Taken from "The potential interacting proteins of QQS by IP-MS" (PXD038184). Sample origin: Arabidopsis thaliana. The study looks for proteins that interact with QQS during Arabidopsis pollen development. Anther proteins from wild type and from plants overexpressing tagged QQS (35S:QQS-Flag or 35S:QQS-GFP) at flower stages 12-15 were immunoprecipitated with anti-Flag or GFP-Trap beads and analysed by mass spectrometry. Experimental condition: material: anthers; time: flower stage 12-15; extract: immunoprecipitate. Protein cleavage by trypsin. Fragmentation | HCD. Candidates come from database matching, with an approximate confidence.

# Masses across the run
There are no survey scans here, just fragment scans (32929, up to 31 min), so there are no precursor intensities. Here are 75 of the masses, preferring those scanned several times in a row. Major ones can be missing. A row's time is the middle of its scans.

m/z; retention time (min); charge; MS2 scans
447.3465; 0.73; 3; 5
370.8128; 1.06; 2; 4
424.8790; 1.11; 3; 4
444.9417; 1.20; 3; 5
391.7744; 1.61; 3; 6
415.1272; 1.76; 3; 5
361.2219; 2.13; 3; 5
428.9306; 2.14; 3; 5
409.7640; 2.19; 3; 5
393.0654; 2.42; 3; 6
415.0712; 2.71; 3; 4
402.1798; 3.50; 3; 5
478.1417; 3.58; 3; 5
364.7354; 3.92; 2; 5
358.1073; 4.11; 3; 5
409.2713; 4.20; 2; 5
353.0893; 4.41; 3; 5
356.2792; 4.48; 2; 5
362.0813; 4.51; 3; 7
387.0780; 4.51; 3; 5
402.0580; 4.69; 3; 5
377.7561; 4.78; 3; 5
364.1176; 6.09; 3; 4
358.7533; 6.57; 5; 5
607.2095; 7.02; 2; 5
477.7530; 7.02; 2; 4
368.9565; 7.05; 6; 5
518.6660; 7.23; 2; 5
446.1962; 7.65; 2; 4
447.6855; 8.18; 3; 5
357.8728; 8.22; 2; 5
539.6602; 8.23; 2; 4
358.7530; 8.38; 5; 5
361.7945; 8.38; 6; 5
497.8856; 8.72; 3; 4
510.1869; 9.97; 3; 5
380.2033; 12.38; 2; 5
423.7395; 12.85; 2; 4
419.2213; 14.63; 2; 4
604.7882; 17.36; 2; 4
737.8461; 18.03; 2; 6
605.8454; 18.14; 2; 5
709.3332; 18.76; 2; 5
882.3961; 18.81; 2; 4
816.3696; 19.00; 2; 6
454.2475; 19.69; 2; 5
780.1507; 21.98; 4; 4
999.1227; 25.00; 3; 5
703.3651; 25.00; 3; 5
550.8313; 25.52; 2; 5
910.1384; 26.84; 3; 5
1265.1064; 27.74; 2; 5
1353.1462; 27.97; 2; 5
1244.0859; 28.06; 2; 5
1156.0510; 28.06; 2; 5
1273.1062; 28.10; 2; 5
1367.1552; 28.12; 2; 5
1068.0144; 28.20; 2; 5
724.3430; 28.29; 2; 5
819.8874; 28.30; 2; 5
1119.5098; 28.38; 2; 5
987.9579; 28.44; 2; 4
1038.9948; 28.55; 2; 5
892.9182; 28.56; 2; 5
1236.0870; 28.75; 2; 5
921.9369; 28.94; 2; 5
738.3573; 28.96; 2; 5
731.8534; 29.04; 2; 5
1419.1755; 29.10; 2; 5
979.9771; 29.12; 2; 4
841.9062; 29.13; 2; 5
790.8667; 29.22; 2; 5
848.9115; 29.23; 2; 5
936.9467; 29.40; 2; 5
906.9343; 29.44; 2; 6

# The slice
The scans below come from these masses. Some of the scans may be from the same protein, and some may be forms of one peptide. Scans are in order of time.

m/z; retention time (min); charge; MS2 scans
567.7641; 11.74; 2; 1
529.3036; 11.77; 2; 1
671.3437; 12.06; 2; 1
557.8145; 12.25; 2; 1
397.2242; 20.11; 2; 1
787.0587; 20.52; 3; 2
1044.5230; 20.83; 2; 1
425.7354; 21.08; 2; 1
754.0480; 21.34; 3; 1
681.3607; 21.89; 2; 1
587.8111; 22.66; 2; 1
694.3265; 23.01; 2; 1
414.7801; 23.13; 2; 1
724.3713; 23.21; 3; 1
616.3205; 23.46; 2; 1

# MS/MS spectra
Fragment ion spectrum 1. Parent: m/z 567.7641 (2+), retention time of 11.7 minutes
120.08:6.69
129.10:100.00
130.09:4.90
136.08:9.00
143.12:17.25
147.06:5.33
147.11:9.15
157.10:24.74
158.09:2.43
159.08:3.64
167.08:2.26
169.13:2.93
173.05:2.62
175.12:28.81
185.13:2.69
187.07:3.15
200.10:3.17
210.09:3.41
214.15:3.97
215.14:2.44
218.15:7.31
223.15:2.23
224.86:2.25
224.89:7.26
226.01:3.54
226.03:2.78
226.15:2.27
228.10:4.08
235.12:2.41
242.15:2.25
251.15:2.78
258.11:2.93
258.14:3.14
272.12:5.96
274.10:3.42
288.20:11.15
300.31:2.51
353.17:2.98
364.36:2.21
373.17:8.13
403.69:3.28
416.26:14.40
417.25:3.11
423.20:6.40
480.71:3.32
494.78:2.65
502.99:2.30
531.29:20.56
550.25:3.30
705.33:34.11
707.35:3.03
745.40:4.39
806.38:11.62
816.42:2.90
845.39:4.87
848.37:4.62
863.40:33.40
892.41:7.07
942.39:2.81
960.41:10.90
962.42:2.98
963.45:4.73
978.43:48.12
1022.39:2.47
Peaks accounted for: {"175.12": "y1", "288.20": "y2", "416.26": "y3", "531.29": "y4", "705.33": "y5", "353.17": "y5++", "806.38": "y6", "403.69": "y6++", "863.40": "y7", "978.43": "y8", "157.10": "b2", "272.12": "b3", "960.41": "b9", "158.09": "y1-NH3", "845.39": "y7-H2O", "423.20": "y7-H2O++", "480.71": "y8-H2O++", "942.39": "b9-H2O", "129.10": "a2", "159.08": "int GT", "173.05": "int DG", "214.15": "int QI-CO", "242.15": "int QI", "274.10": "int DGT"}
Candidate peptides: {"GVDGTC(pam)DQIR": "very likely, 90%"}

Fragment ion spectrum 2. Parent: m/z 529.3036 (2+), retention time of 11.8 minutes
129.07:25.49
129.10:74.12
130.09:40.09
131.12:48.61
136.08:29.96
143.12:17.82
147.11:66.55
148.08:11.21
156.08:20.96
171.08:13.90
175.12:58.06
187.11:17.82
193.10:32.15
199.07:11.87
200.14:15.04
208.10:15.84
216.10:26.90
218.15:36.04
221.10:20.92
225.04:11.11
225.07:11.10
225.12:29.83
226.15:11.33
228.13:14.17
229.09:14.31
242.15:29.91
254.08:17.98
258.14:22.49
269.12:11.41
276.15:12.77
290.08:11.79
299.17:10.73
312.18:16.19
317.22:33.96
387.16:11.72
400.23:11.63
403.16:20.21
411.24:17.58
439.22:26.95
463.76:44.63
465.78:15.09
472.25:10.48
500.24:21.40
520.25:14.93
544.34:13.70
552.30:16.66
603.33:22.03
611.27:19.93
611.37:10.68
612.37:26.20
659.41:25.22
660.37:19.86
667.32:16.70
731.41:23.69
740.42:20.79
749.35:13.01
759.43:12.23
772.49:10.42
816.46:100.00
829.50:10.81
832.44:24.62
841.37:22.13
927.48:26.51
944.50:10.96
Peaks accounted for: {"147.11": "y1", "218.15": "y2", "317.22": "y3", "544.34": "y5", "759.43": "y7", "816.46": "y8", "944.50": "y9", "242.15": "b2", "299.17": "b3", "129.10": "y1-H2O", "130.09": "y1-NH3", "200.14": "y2-H2O", "927.48": "y9-NH3", "463.76": "y9-H2O++", "225.12": "b2-NH3", "611.27": "b6-NH3", "387.16": "int GSQN"}
Candidate peptides: {"IQGSQNIVAK": "near certain, 99%"}

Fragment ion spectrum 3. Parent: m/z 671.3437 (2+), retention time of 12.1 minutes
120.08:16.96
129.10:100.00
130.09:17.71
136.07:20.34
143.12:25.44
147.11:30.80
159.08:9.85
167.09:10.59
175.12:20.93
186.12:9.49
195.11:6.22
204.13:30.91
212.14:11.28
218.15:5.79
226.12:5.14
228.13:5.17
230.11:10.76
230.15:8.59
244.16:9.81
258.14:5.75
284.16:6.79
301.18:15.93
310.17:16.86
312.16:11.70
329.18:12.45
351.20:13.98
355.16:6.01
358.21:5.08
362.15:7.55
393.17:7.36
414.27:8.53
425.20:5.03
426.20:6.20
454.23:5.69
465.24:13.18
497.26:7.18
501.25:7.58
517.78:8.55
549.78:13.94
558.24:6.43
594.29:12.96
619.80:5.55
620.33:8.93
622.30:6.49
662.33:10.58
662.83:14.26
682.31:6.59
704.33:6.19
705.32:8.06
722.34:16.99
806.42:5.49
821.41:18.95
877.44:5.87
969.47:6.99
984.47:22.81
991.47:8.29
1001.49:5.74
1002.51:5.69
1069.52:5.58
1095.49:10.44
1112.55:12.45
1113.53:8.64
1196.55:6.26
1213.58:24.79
Peaks accounted for: {"147.11": "y1", "204.13": "y2", "351.20": "y3", "465.24": "y4", "594.29": "y5", "722.34": "y6", "821.41": "y7", "984.47": "y8", "1112.55": "y9", "1213.58": "y10", "230.15": "b2", "358.21": "b3", "620.33": "b5", "877.44": "b7", "991.47": "b8", "129.10": "y1-H2O", "130.09": "y1-NH3", "186.12": "y2-H2O", "704.33": "y6-H2O", "705.32": "y6-NH3", "1196.55": "y10-NH3", "212.14": "b2-H2O", "662.33": "prec-H2O++", "662.83": "prec-NH3++", "228.13": "int VQ", "230.11": "int TQ", "393.17": "int TQY", "120.08": "imm F", "136.07": "imm Y"}
Candidate peptides: {"KTQYVQENFGK": "near certain, 99%"}

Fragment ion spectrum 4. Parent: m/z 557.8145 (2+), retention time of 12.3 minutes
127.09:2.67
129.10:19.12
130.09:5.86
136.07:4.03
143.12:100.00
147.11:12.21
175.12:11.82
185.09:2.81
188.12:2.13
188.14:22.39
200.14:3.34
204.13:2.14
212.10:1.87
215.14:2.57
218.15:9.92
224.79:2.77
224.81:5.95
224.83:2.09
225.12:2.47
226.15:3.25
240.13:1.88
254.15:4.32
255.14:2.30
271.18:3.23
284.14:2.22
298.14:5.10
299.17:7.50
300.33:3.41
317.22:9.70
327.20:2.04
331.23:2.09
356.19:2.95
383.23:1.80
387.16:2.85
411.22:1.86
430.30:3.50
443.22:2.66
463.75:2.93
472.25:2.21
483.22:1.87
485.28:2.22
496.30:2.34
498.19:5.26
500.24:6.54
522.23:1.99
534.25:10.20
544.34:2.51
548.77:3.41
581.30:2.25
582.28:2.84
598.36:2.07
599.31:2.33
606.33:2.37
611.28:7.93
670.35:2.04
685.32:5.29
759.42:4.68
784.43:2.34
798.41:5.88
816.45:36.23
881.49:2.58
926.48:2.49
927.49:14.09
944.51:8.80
Against scan 2, this peptide measures about 57.02 Da heavier. Shared peaks include that scan's y1, y2, y3, y5, y7, y8 and y9. Moved by the same mass: that scan's b2 to 299.17, b3 to 356.19.
Peaks accounted for: {"147.11": "y1", "218.15": "y2", "317.22": "y3", "430.30": "y4", "544.34": "y5", "759.42": "y7", "816.45": "y8", "944.51": "y9", "299.17": "b2", "356.19": "b3", "443.22": "b4", "685.32": "b6", "798.41": "b7", "129.10": "y1-H2O", "130.09": "y1-NH3", "200.14": "y2-H2O", "927.49": "y9-NH3", "463.75": "y9-H2O++", "143.12": "a1", "271.18": "a2", "327.20": "int NIV", "387.16": "int GSQN"}
Candidate peptides: {"(cam)-IQGSQNIVAK": "very likely, 90%"}

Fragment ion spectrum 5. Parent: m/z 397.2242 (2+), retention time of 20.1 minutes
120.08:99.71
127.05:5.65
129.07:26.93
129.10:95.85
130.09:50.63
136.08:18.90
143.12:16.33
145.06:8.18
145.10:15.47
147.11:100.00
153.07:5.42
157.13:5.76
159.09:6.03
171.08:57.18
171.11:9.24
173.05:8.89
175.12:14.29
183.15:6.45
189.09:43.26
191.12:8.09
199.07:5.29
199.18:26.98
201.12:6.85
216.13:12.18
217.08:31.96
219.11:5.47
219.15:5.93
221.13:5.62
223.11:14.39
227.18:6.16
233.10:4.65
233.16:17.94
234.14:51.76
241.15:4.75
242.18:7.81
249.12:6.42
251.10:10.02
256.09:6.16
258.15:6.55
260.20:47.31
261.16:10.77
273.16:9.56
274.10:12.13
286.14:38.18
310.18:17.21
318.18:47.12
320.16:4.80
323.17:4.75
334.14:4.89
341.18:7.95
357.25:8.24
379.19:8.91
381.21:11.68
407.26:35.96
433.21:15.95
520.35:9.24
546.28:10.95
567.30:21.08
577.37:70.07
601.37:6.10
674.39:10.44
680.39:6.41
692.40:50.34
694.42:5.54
Peaks accounted for: {"147.11": "y1", "260.20": "y2", "407.26": "y3", "520.35": "y4", "577.37": "y5", "692.40": "y6", "217.08": "b2", "274.10": "b3", "129.10": "y1-H2O", "130.09": "y1-NH3", "242.18": "y2-H2O", "674.39": "y6-H2O", "199.07": "b2-H2O", "256.09": "b3-H2O", "189.09": "a2", "143.12": "int GL-CO", "145.06": "int DG-CO", "171.11": "int GL", "173.05": "int DG", "233.16": "int LF-CO", "261.16": "int LF", "286.14": "int DGL", "318.18": "int GLF", "433.21": "int DGLF", "120.08": "imm F"}
Candidate peptides: {"TDGLFLK": "very likely, 90%"}

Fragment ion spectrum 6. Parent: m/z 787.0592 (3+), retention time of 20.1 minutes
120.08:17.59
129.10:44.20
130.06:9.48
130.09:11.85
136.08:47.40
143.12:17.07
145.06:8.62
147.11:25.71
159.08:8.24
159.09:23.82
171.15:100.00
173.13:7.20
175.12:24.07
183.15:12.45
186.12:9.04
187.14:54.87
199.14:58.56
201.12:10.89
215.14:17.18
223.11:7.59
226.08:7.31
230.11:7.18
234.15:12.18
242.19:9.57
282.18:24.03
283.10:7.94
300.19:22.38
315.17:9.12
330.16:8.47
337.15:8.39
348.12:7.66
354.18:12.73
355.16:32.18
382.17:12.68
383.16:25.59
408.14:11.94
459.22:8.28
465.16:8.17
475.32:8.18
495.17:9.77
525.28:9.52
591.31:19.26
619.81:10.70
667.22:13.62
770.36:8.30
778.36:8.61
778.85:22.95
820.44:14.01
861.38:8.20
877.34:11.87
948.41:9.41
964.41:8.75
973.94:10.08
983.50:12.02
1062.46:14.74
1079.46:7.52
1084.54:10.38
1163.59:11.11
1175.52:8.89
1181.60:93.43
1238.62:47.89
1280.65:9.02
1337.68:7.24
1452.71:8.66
Peaks accounted for: {"147.11": "y1", "475.32": "y4", "820.44": "y7", "983.50": "y8", "1084.54": "y9", "1181.60": "y10", "591.31": "y10++", "1452.71": "y12", "973.94": "y16++", "199.14": "b2", "300.19": "b3", "129.10": "y1-H2O", "130.09": "y1-NH3", "1163.59": "y10-H2O", "282.18": "b3-H2O", "171.15": "a2", "173.13": "int VT-CO", "187.14": "int TI-CO", "201.12": "int VT", "215.14": "int TI", "242.19": "int LK", "330.16": "int TID", "465.16": "int YED(cam)", "495.17": "int DSYE", "136.08": "imm Y"}
Candidate peptides: {"VVTIDSYED(cam)VPTYSEESLKK": "toss-up, 55%", "VVTID(cam)SYEDVPTYSEESLKK": "long shot, 10%", "VVTIDSYE(cam)DVPTYSEESLKK": "long shot, 5%"}
The doubt is over which residue is modified.

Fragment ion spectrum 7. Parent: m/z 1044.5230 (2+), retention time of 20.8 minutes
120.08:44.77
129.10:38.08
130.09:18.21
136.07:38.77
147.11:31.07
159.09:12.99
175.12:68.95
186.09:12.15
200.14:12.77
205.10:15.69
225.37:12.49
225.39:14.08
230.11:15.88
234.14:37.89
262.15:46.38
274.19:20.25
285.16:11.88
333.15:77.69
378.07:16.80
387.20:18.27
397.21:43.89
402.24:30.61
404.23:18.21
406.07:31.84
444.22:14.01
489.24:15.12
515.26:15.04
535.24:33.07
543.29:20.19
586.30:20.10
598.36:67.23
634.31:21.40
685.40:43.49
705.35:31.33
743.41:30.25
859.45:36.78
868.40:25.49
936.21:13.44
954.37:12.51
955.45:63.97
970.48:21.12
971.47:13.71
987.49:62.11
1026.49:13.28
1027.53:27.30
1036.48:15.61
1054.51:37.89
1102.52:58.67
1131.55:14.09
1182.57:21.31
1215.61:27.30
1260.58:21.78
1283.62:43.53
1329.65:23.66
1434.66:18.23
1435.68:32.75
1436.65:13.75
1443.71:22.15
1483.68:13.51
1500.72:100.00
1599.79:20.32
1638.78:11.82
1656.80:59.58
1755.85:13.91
Peaks accounted for: {"175.12": "y1", "274.19": "y2", "402.24": "y3", "598.36": "y5", "685.40": "y6", "859.45": "y7", "987.49": "y8", "1102.52": "y9", "1215.61": "y10", "1329.65": "y11", "1443.71": "y12", "1500.72": "y13", "1599.79": "y14", "1656.80": "y15", "1755.85": "y16", "205.10": "b2", "333.15": "b3", "489.24": "b5", "970.48": "y8-NH3", "1483.68": "y13-NH3", "1638.78": "y15-H2O", "186.09": "int GQ", "285.16": "int GQV", "120.08": "imm F"}
Candidate peptides: {"FGQVGVGNNLDQC(pam)SPVQVR": "very likely, 90%"}

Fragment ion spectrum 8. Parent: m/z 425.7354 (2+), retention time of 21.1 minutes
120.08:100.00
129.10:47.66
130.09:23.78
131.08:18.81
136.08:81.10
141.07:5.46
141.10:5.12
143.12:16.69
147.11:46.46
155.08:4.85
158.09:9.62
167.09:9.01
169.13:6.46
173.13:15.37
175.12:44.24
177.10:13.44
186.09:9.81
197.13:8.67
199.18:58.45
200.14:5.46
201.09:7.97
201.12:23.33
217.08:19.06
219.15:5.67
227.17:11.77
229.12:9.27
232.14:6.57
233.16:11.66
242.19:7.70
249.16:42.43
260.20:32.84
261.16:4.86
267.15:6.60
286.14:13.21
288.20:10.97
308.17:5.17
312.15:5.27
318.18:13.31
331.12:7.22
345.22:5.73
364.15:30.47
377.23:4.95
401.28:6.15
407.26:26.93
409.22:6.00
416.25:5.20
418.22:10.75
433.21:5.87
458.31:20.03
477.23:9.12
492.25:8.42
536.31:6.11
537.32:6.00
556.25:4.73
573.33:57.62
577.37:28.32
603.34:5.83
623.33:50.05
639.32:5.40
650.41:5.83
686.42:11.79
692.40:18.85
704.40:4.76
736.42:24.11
Against scan 5, this peptide measures about 57.02 Da heavier. The peaks in common include that scan's y1, y2, y3, y5 and y6. Moved by the same mass: scan 5's b3 to 331.12.
Peaks accounted for: {"147.11": "y1", "260.20": "y2", "407.26": "y3", "577.37": "y5", "692.40": "y6", "331.12": "b3", "129.10": "y1-H2O", "130.09": "y1-NH3", "242.19": "y2-H2O", "131.08": "a1", "286.14": "int DGL", "318.18": "int GLF", "433.21": "int DGLF", "120.08": "imm F"}
Candidate peptides: {"(cam)-TDGLFLK": "very likely, 90%"}

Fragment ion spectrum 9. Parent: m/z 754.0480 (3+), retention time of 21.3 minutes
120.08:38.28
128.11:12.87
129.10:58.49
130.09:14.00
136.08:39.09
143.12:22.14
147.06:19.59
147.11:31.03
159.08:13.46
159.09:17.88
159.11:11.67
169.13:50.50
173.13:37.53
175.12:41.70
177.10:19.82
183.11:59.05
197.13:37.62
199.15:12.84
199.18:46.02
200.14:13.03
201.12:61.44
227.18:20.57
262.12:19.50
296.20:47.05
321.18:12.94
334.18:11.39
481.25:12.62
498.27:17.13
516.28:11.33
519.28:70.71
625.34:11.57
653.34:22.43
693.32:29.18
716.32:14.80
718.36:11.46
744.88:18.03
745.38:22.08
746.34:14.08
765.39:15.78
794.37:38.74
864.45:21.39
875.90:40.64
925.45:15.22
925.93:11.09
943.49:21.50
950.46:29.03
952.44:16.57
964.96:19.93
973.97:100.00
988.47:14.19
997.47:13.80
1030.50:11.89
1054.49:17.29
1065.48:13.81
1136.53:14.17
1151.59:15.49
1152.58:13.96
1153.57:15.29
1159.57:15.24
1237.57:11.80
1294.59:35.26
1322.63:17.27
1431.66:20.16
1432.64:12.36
Peaks accounted for: {"147.11": "y1", "321.18": "y3", "519.28": "y5", "693.32": "y6", "794.37": "y7", "950.46": "y9", "1065.48": "y10", "1136.53": "y11", "1237.57": "y12", "1294.59": "y13", "1431.66": "y14", "716.32": "y14++", "875.90": "y17++", "925.45": "y18++", "973.97": "y19++", "1030.50": "y20++", "201.12": "b2", "129.10": "y1-H2O", "130.09": "y1-NH3", "964.96": "y19-H2O++", "183.11": "b2-H2O", "296.20": "b3-H2O", "173.13": "a2", "159.08": "int GT", "169.13": "int PV-CO", "197.13": "int PV", "516.28": "int PVFTA", "653.34": "int PVFTAH", "120.08": "imm F"}
Candidate peptides: {"VTIPVFTAHGTADGVTC(pam)PTSSK": "very likely, 90%"}

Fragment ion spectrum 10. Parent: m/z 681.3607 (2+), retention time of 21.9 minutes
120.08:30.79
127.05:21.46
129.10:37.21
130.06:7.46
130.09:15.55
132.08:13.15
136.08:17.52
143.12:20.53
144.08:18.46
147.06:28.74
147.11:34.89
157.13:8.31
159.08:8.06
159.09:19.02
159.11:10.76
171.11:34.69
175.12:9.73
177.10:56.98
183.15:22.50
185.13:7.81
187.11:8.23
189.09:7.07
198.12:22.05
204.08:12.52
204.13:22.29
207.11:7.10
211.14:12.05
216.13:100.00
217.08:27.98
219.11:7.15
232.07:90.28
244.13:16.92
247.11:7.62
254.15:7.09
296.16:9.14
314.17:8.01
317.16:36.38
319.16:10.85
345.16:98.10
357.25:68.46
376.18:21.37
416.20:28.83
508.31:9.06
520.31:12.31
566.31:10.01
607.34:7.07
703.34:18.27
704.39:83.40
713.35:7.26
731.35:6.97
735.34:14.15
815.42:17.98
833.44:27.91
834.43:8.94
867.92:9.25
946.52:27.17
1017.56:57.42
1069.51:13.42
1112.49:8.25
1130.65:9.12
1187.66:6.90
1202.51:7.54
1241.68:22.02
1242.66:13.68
Peaks accounted for: {"147.11": "y1", "357.25": "y3", "520.31": "y4", "607.34": "y5", "704.39": "y6", "833.44": "y7", "946.52": "y8", "1017.56": "y9", "1130.65": "y10", "1187.66": "y11", "232.07": "b2", "345.16": "b3", "416.20": "b4", "129.10": "y1-H2O", "130.09": "y1-NH3", "815.42": "y7-H2O", "147.06": "a1", "204.08": "a2", "317.16": "a3", "143.12": "int GI-CO", "157.13": "int IA-CO", "171.11": "int GI", "183.15": "int PI-CO", "185.13": "int IA", "211.14": "int PI", "296.16": "int AIE-H2O", "314.17": "int AIE", "136.08": "imm Y"}
Candidate peptides: {"C(pam)GIAIEPSYPIK": "very likely, 90%"}

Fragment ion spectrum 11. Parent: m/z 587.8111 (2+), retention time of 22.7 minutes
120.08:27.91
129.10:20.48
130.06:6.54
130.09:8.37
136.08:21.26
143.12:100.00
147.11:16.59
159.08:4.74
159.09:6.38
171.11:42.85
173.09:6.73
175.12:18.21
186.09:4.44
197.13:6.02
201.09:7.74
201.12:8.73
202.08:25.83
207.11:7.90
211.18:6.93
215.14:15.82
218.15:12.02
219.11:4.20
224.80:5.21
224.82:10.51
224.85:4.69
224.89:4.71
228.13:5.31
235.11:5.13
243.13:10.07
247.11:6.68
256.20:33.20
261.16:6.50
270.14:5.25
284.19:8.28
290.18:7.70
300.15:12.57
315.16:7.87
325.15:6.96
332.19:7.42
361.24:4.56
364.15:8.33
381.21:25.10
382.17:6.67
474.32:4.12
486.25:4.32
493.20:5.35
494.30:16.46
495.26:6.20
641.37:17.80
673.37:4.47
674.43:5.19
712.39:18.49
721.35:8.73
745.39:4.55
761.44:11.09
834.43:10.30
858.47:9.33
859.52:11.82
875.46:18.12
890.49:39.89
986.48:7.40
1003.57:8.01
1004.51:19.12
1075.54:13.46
Peaks accounted for: {"147.11": "y1", "218.15": "y2", "381.21": "y3", "494.30": "y4", "641.37": "y5", "712.39": "y6", "875.46": "y7", "1004.51": "y8", "1075.54": "y9", "171.11": "b2", "300.15": "b3", "129.10": "y1-H2O", "130.09": "y1-NH3", "201.12": "y2-NH3", "143.12": "a2", "173.09": "int AE-CO", "201.09": "int AE", "207.11": "int YA-CO", "219.11": "int AF", "235.11": "int YA", "261.16": "int FL", "332.19": "int AFL", "364.15": "int AEY", "382.17": "int YAF", "495.26": "int YAFL", "120.08": "imm F", "136.08": "imm Y"}
Candidate peptides: {"VAEYAFLYAK": "near certain, 99%"}

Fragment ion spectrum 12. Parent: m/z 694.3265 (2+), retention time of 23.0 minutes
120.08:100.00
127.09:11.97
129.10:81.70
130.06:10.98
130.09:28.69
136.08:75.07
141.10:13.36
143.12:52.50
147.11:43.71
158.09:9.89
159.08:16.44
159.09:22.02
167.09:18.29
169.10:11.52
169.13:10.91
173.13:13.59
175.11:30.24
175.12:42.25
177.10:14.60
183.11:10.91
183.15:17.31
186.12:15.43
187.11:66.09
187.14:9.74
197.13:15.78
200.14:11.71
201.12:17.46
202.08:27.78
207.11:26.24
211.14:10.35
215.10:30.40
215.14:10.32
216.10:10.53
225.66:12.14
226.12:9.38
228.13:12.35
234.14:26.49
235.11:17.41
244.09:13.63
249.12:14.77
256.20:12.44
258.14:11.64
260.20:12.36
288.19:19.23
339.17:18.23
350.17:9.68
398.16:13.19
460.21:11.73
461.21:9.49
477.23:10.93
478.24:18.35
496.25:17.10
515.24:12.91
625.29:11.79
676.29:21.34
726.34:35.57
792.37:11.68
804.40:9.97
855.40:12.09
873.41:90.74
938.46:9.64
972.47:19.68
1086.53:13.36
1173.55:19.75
Peaks accounted for: {"175.12": "y1", "496.25": "y4", "625.29": "y5", "726.34": "y6", "873.41": "y7", "972.47": "y8", "1086.53": "y9", "1173.55": "y10", "215.10": "b2", "515.24": "b5", "158.09": "y1-NH3", "478.24": "y4-H2O", "855.40": "y7-H2O", "398.16": "b4-H2O", "187.11": "a2", "120.08": "imm F"}
Candidate peptides: {"DVSNVFTESSFR": "near certain, 99%"}

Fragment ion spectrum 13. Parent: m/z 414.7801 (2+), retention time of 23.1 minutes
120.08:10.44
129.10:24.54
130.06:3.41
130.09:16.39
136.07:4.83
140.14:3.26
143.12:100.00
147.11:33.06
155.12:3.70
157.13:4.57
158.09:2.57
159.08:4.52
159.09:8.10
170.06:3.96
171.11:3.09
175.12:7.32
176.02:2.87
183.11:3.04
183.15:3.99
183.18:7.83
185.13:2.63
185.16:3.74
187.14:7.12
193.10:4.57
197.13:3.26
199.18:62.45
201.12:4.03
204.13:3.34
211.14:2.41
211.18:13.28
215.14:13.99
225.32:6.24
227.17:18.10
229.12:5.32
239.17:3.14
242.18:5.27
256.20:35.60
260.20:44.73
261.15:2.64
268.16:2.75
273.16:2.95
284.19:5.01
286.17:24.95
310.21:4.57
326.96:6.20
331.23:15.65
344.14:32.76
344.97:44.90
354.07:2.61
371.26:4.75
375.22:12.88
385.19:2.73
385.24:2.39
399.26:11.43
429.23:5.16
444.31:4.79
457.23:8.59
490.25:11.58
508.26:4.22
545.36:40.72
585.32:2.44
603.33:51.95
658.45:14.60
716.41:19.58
Peaks accounted for: {"147.11": "y1", "260.20": "y2", "331.23": "y3", "444.31": "y4", "545.36": "y5", "658.45": "y6", "171.11": "b1", "284.19": "b2", "385.24": "b3", "129.10": "y1-H2O", "130.09": "y1-NH3", "242.18": "y2-H2O", "143.12": "a1", "256.20": "a2", "268.16": "int TIA-H2O", "286.17": "int TIA", "399.26": "int ITIA"}
Candidate peptides: {"(cam)-LITIAIK": "very likely, 85%"}

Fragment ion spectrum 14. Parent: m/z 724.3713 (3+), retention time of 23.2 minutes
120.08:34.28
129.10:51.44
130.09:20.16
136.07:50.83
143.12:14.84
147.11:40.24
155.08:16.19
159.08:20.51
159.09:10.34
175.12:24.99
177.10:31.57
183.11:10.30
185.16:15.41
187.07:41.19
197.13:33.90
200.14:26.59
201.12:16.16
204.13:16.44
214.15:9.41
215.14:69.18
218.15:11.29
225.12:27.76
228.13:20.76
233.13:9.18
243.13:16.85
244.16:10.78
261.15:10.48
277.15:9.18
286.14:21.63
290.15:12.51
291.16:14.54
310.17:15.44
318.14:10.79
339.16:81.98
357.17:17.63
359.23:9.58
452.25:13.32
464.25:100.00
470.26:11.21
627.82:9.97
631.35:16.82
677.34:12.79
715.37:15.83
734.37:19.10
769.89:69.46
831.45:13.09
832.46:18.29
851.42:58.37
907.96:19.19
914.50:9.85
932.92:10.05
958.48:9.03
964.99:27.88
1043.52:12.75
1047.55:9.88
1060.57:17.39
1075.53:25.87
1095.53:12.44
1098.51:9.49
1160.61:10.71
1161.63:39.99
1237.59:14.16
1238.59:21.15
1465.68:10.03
Peaks accounted for: {"147.11": "y1", "310.17": "y2", "464.25": "y4", "1098.51": "y9", "627.82": "y10++", "734.37": "y12++", "769.89": "y13++", "851.42": "y14++", "907.96": "y15++", "964.99": "y16++", "243.13": "b2", "357.17": "b3", "470.26": "b4", "129.10": "y1-H2O", "130.09": "y1-NH3", "1237.59": "y10-NH3", "225.12": "b2-H2O", "339.16": "b3-H2O", "452.25": "b4-H2O", "215.14": "a2", "155.08": "int PG", "183.11": "int SL-H2O", "200.14": "int LN-CO", "201.12": "int SL", "228.13": "int LN", "277.15": "int LY", "318.14": "int PGY", "136.07": "imm Y", "1238.59": "y10-NH3 iso1"}
Candidate peptides: {"ELNLYANVRPC(pam)YSLPGYK": "likely, 70%"}

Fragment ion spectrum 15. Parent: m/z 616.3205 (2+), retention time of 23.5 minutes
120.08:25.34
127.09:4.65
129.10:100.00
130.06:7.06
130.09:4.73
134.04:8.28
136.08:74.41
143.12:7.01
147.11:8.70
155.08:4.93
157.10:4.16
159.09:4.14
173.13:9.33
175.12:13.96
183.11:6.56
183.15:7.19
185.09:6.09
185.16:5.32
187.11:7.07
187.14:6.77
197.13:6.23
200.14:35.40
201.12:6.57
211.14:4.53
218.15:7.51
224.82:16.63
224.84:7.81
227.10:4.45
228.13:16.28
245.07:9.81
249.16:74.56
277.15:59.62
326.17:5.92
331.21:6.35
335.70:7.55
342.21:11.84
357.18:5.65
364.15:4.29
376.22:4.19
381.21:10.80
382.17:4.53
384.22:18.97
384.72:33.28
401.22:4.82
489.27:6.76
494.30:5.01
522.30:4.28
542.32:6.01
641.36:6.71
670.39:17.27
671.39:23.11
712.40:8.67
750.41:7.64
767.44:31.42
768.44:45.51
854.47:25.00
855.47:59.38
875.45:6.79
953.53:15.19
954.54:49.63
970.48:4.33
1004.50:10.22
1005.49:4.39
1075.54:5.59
Relative to scan 11, this peptide measures about 57.02 Da heavier. Shared peaks include that scan's y2, y3, y4, y5, y6, y7, y8 and y9. Moved by the same mass: that scan's b2 to 228.13, b3 to 357.18.
Peaks accounted for: {"147.11": "y1", "218.15": "y2", "381.21": "y3", "494.30": "y4", "641.36": "y5", "712.40": "y6", "875.45": "y7", "1004.50": "y8", "1075.54": "y9", "157.10": "b1", "228.13": "b2", "357.18": "b3", "130.09": "y1-NH3", "201.12": "y2-NH3", "129.10": "a1", "200.14": "a2", "364.15": "int AEY", "382.17": "int YAF", "120.08": "imm F", "136.08": "imm Y"}
Candidate peptides: {"(cam)-VAEYAFLYAK": "likely, 75%"}

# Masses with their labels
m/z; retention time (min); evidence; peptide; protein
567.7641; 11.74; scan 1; GVDGTC(pam)DQIR; RD21A
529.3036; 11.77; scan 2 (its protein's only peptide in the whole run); IQGSQNIVAK; NTF2A (rests on one peptide)
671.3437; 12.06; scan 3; KTQYVQENFGK; CSE
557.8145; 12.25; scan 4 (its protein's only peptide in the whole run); (cam)-IQGSQNIVAK; NTF2A (rests on one peptide)
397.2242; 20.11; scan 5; TDGLFLK; adenosine kinase (A0A7G2F5E9)
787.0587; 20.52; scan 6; VVTIDSYED(cam)VPTYSEESLKK (uncertain); RD21A, if the peptide is right
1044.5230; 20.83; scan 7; FGQVGVGNNLDQC(pam)SPVQVR; UVR8
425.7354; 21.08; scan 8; (cam)-TDGLFLK; adenosine kinase (A0A7G2F5E9)
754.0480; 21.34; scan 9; VTIPVFTAHGTADGVTC(pam)PTSSK; CSE
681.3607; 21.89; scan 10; C(pam)GIAIEPSYPIK; RD21A
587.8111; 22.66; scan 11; VAEYAFLYAK; adenosine kinase (A0A7G2F5E9) (or a close relative)
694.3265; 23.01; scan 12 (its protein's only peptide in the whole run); DVSNVFTESSFR; At4g33760 (rests on one peptide)
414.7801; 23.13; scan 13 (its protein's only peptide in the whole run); (cam)-LITIAIK; rps18 (or a close relative) (rests on one peptide)
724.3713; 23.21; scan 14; ELNLYANVRPC(pam)YSLPGYK (uncertain); adenosine kinase (A0A7G2F5E9) (or a close relative), if the peptide is right
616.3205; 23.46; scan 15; (cam)-VAEYAFLYAK (uncertain); adenosine kinase (A0A7G2F5E9) (or a close relative), if the peptide is right

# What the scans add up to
- Scans 1 and 10: 2 peptides of Cysteine proteinase RD21A (RD21A, P43297). These scans cover residues 228-237 and 342-353 of its 462 residues. Scan 6 may belong here too.
- Scans 3 and 9: 2 peptides of Caffeoylshikimate esterase (CSE, Q9C942). These scans cover residues 245-277 of its 332 residues.
- Scans 5, 8 and 11: 2 peptides of adenosine kinase (AT9943_LOCUS18202, A0A7G2F5E9). These scans cover residues 191-200 and 219-225 of its 700 residues. 1 of the peptides could also come from a close relative. Scans 14 and 15 may belong here too.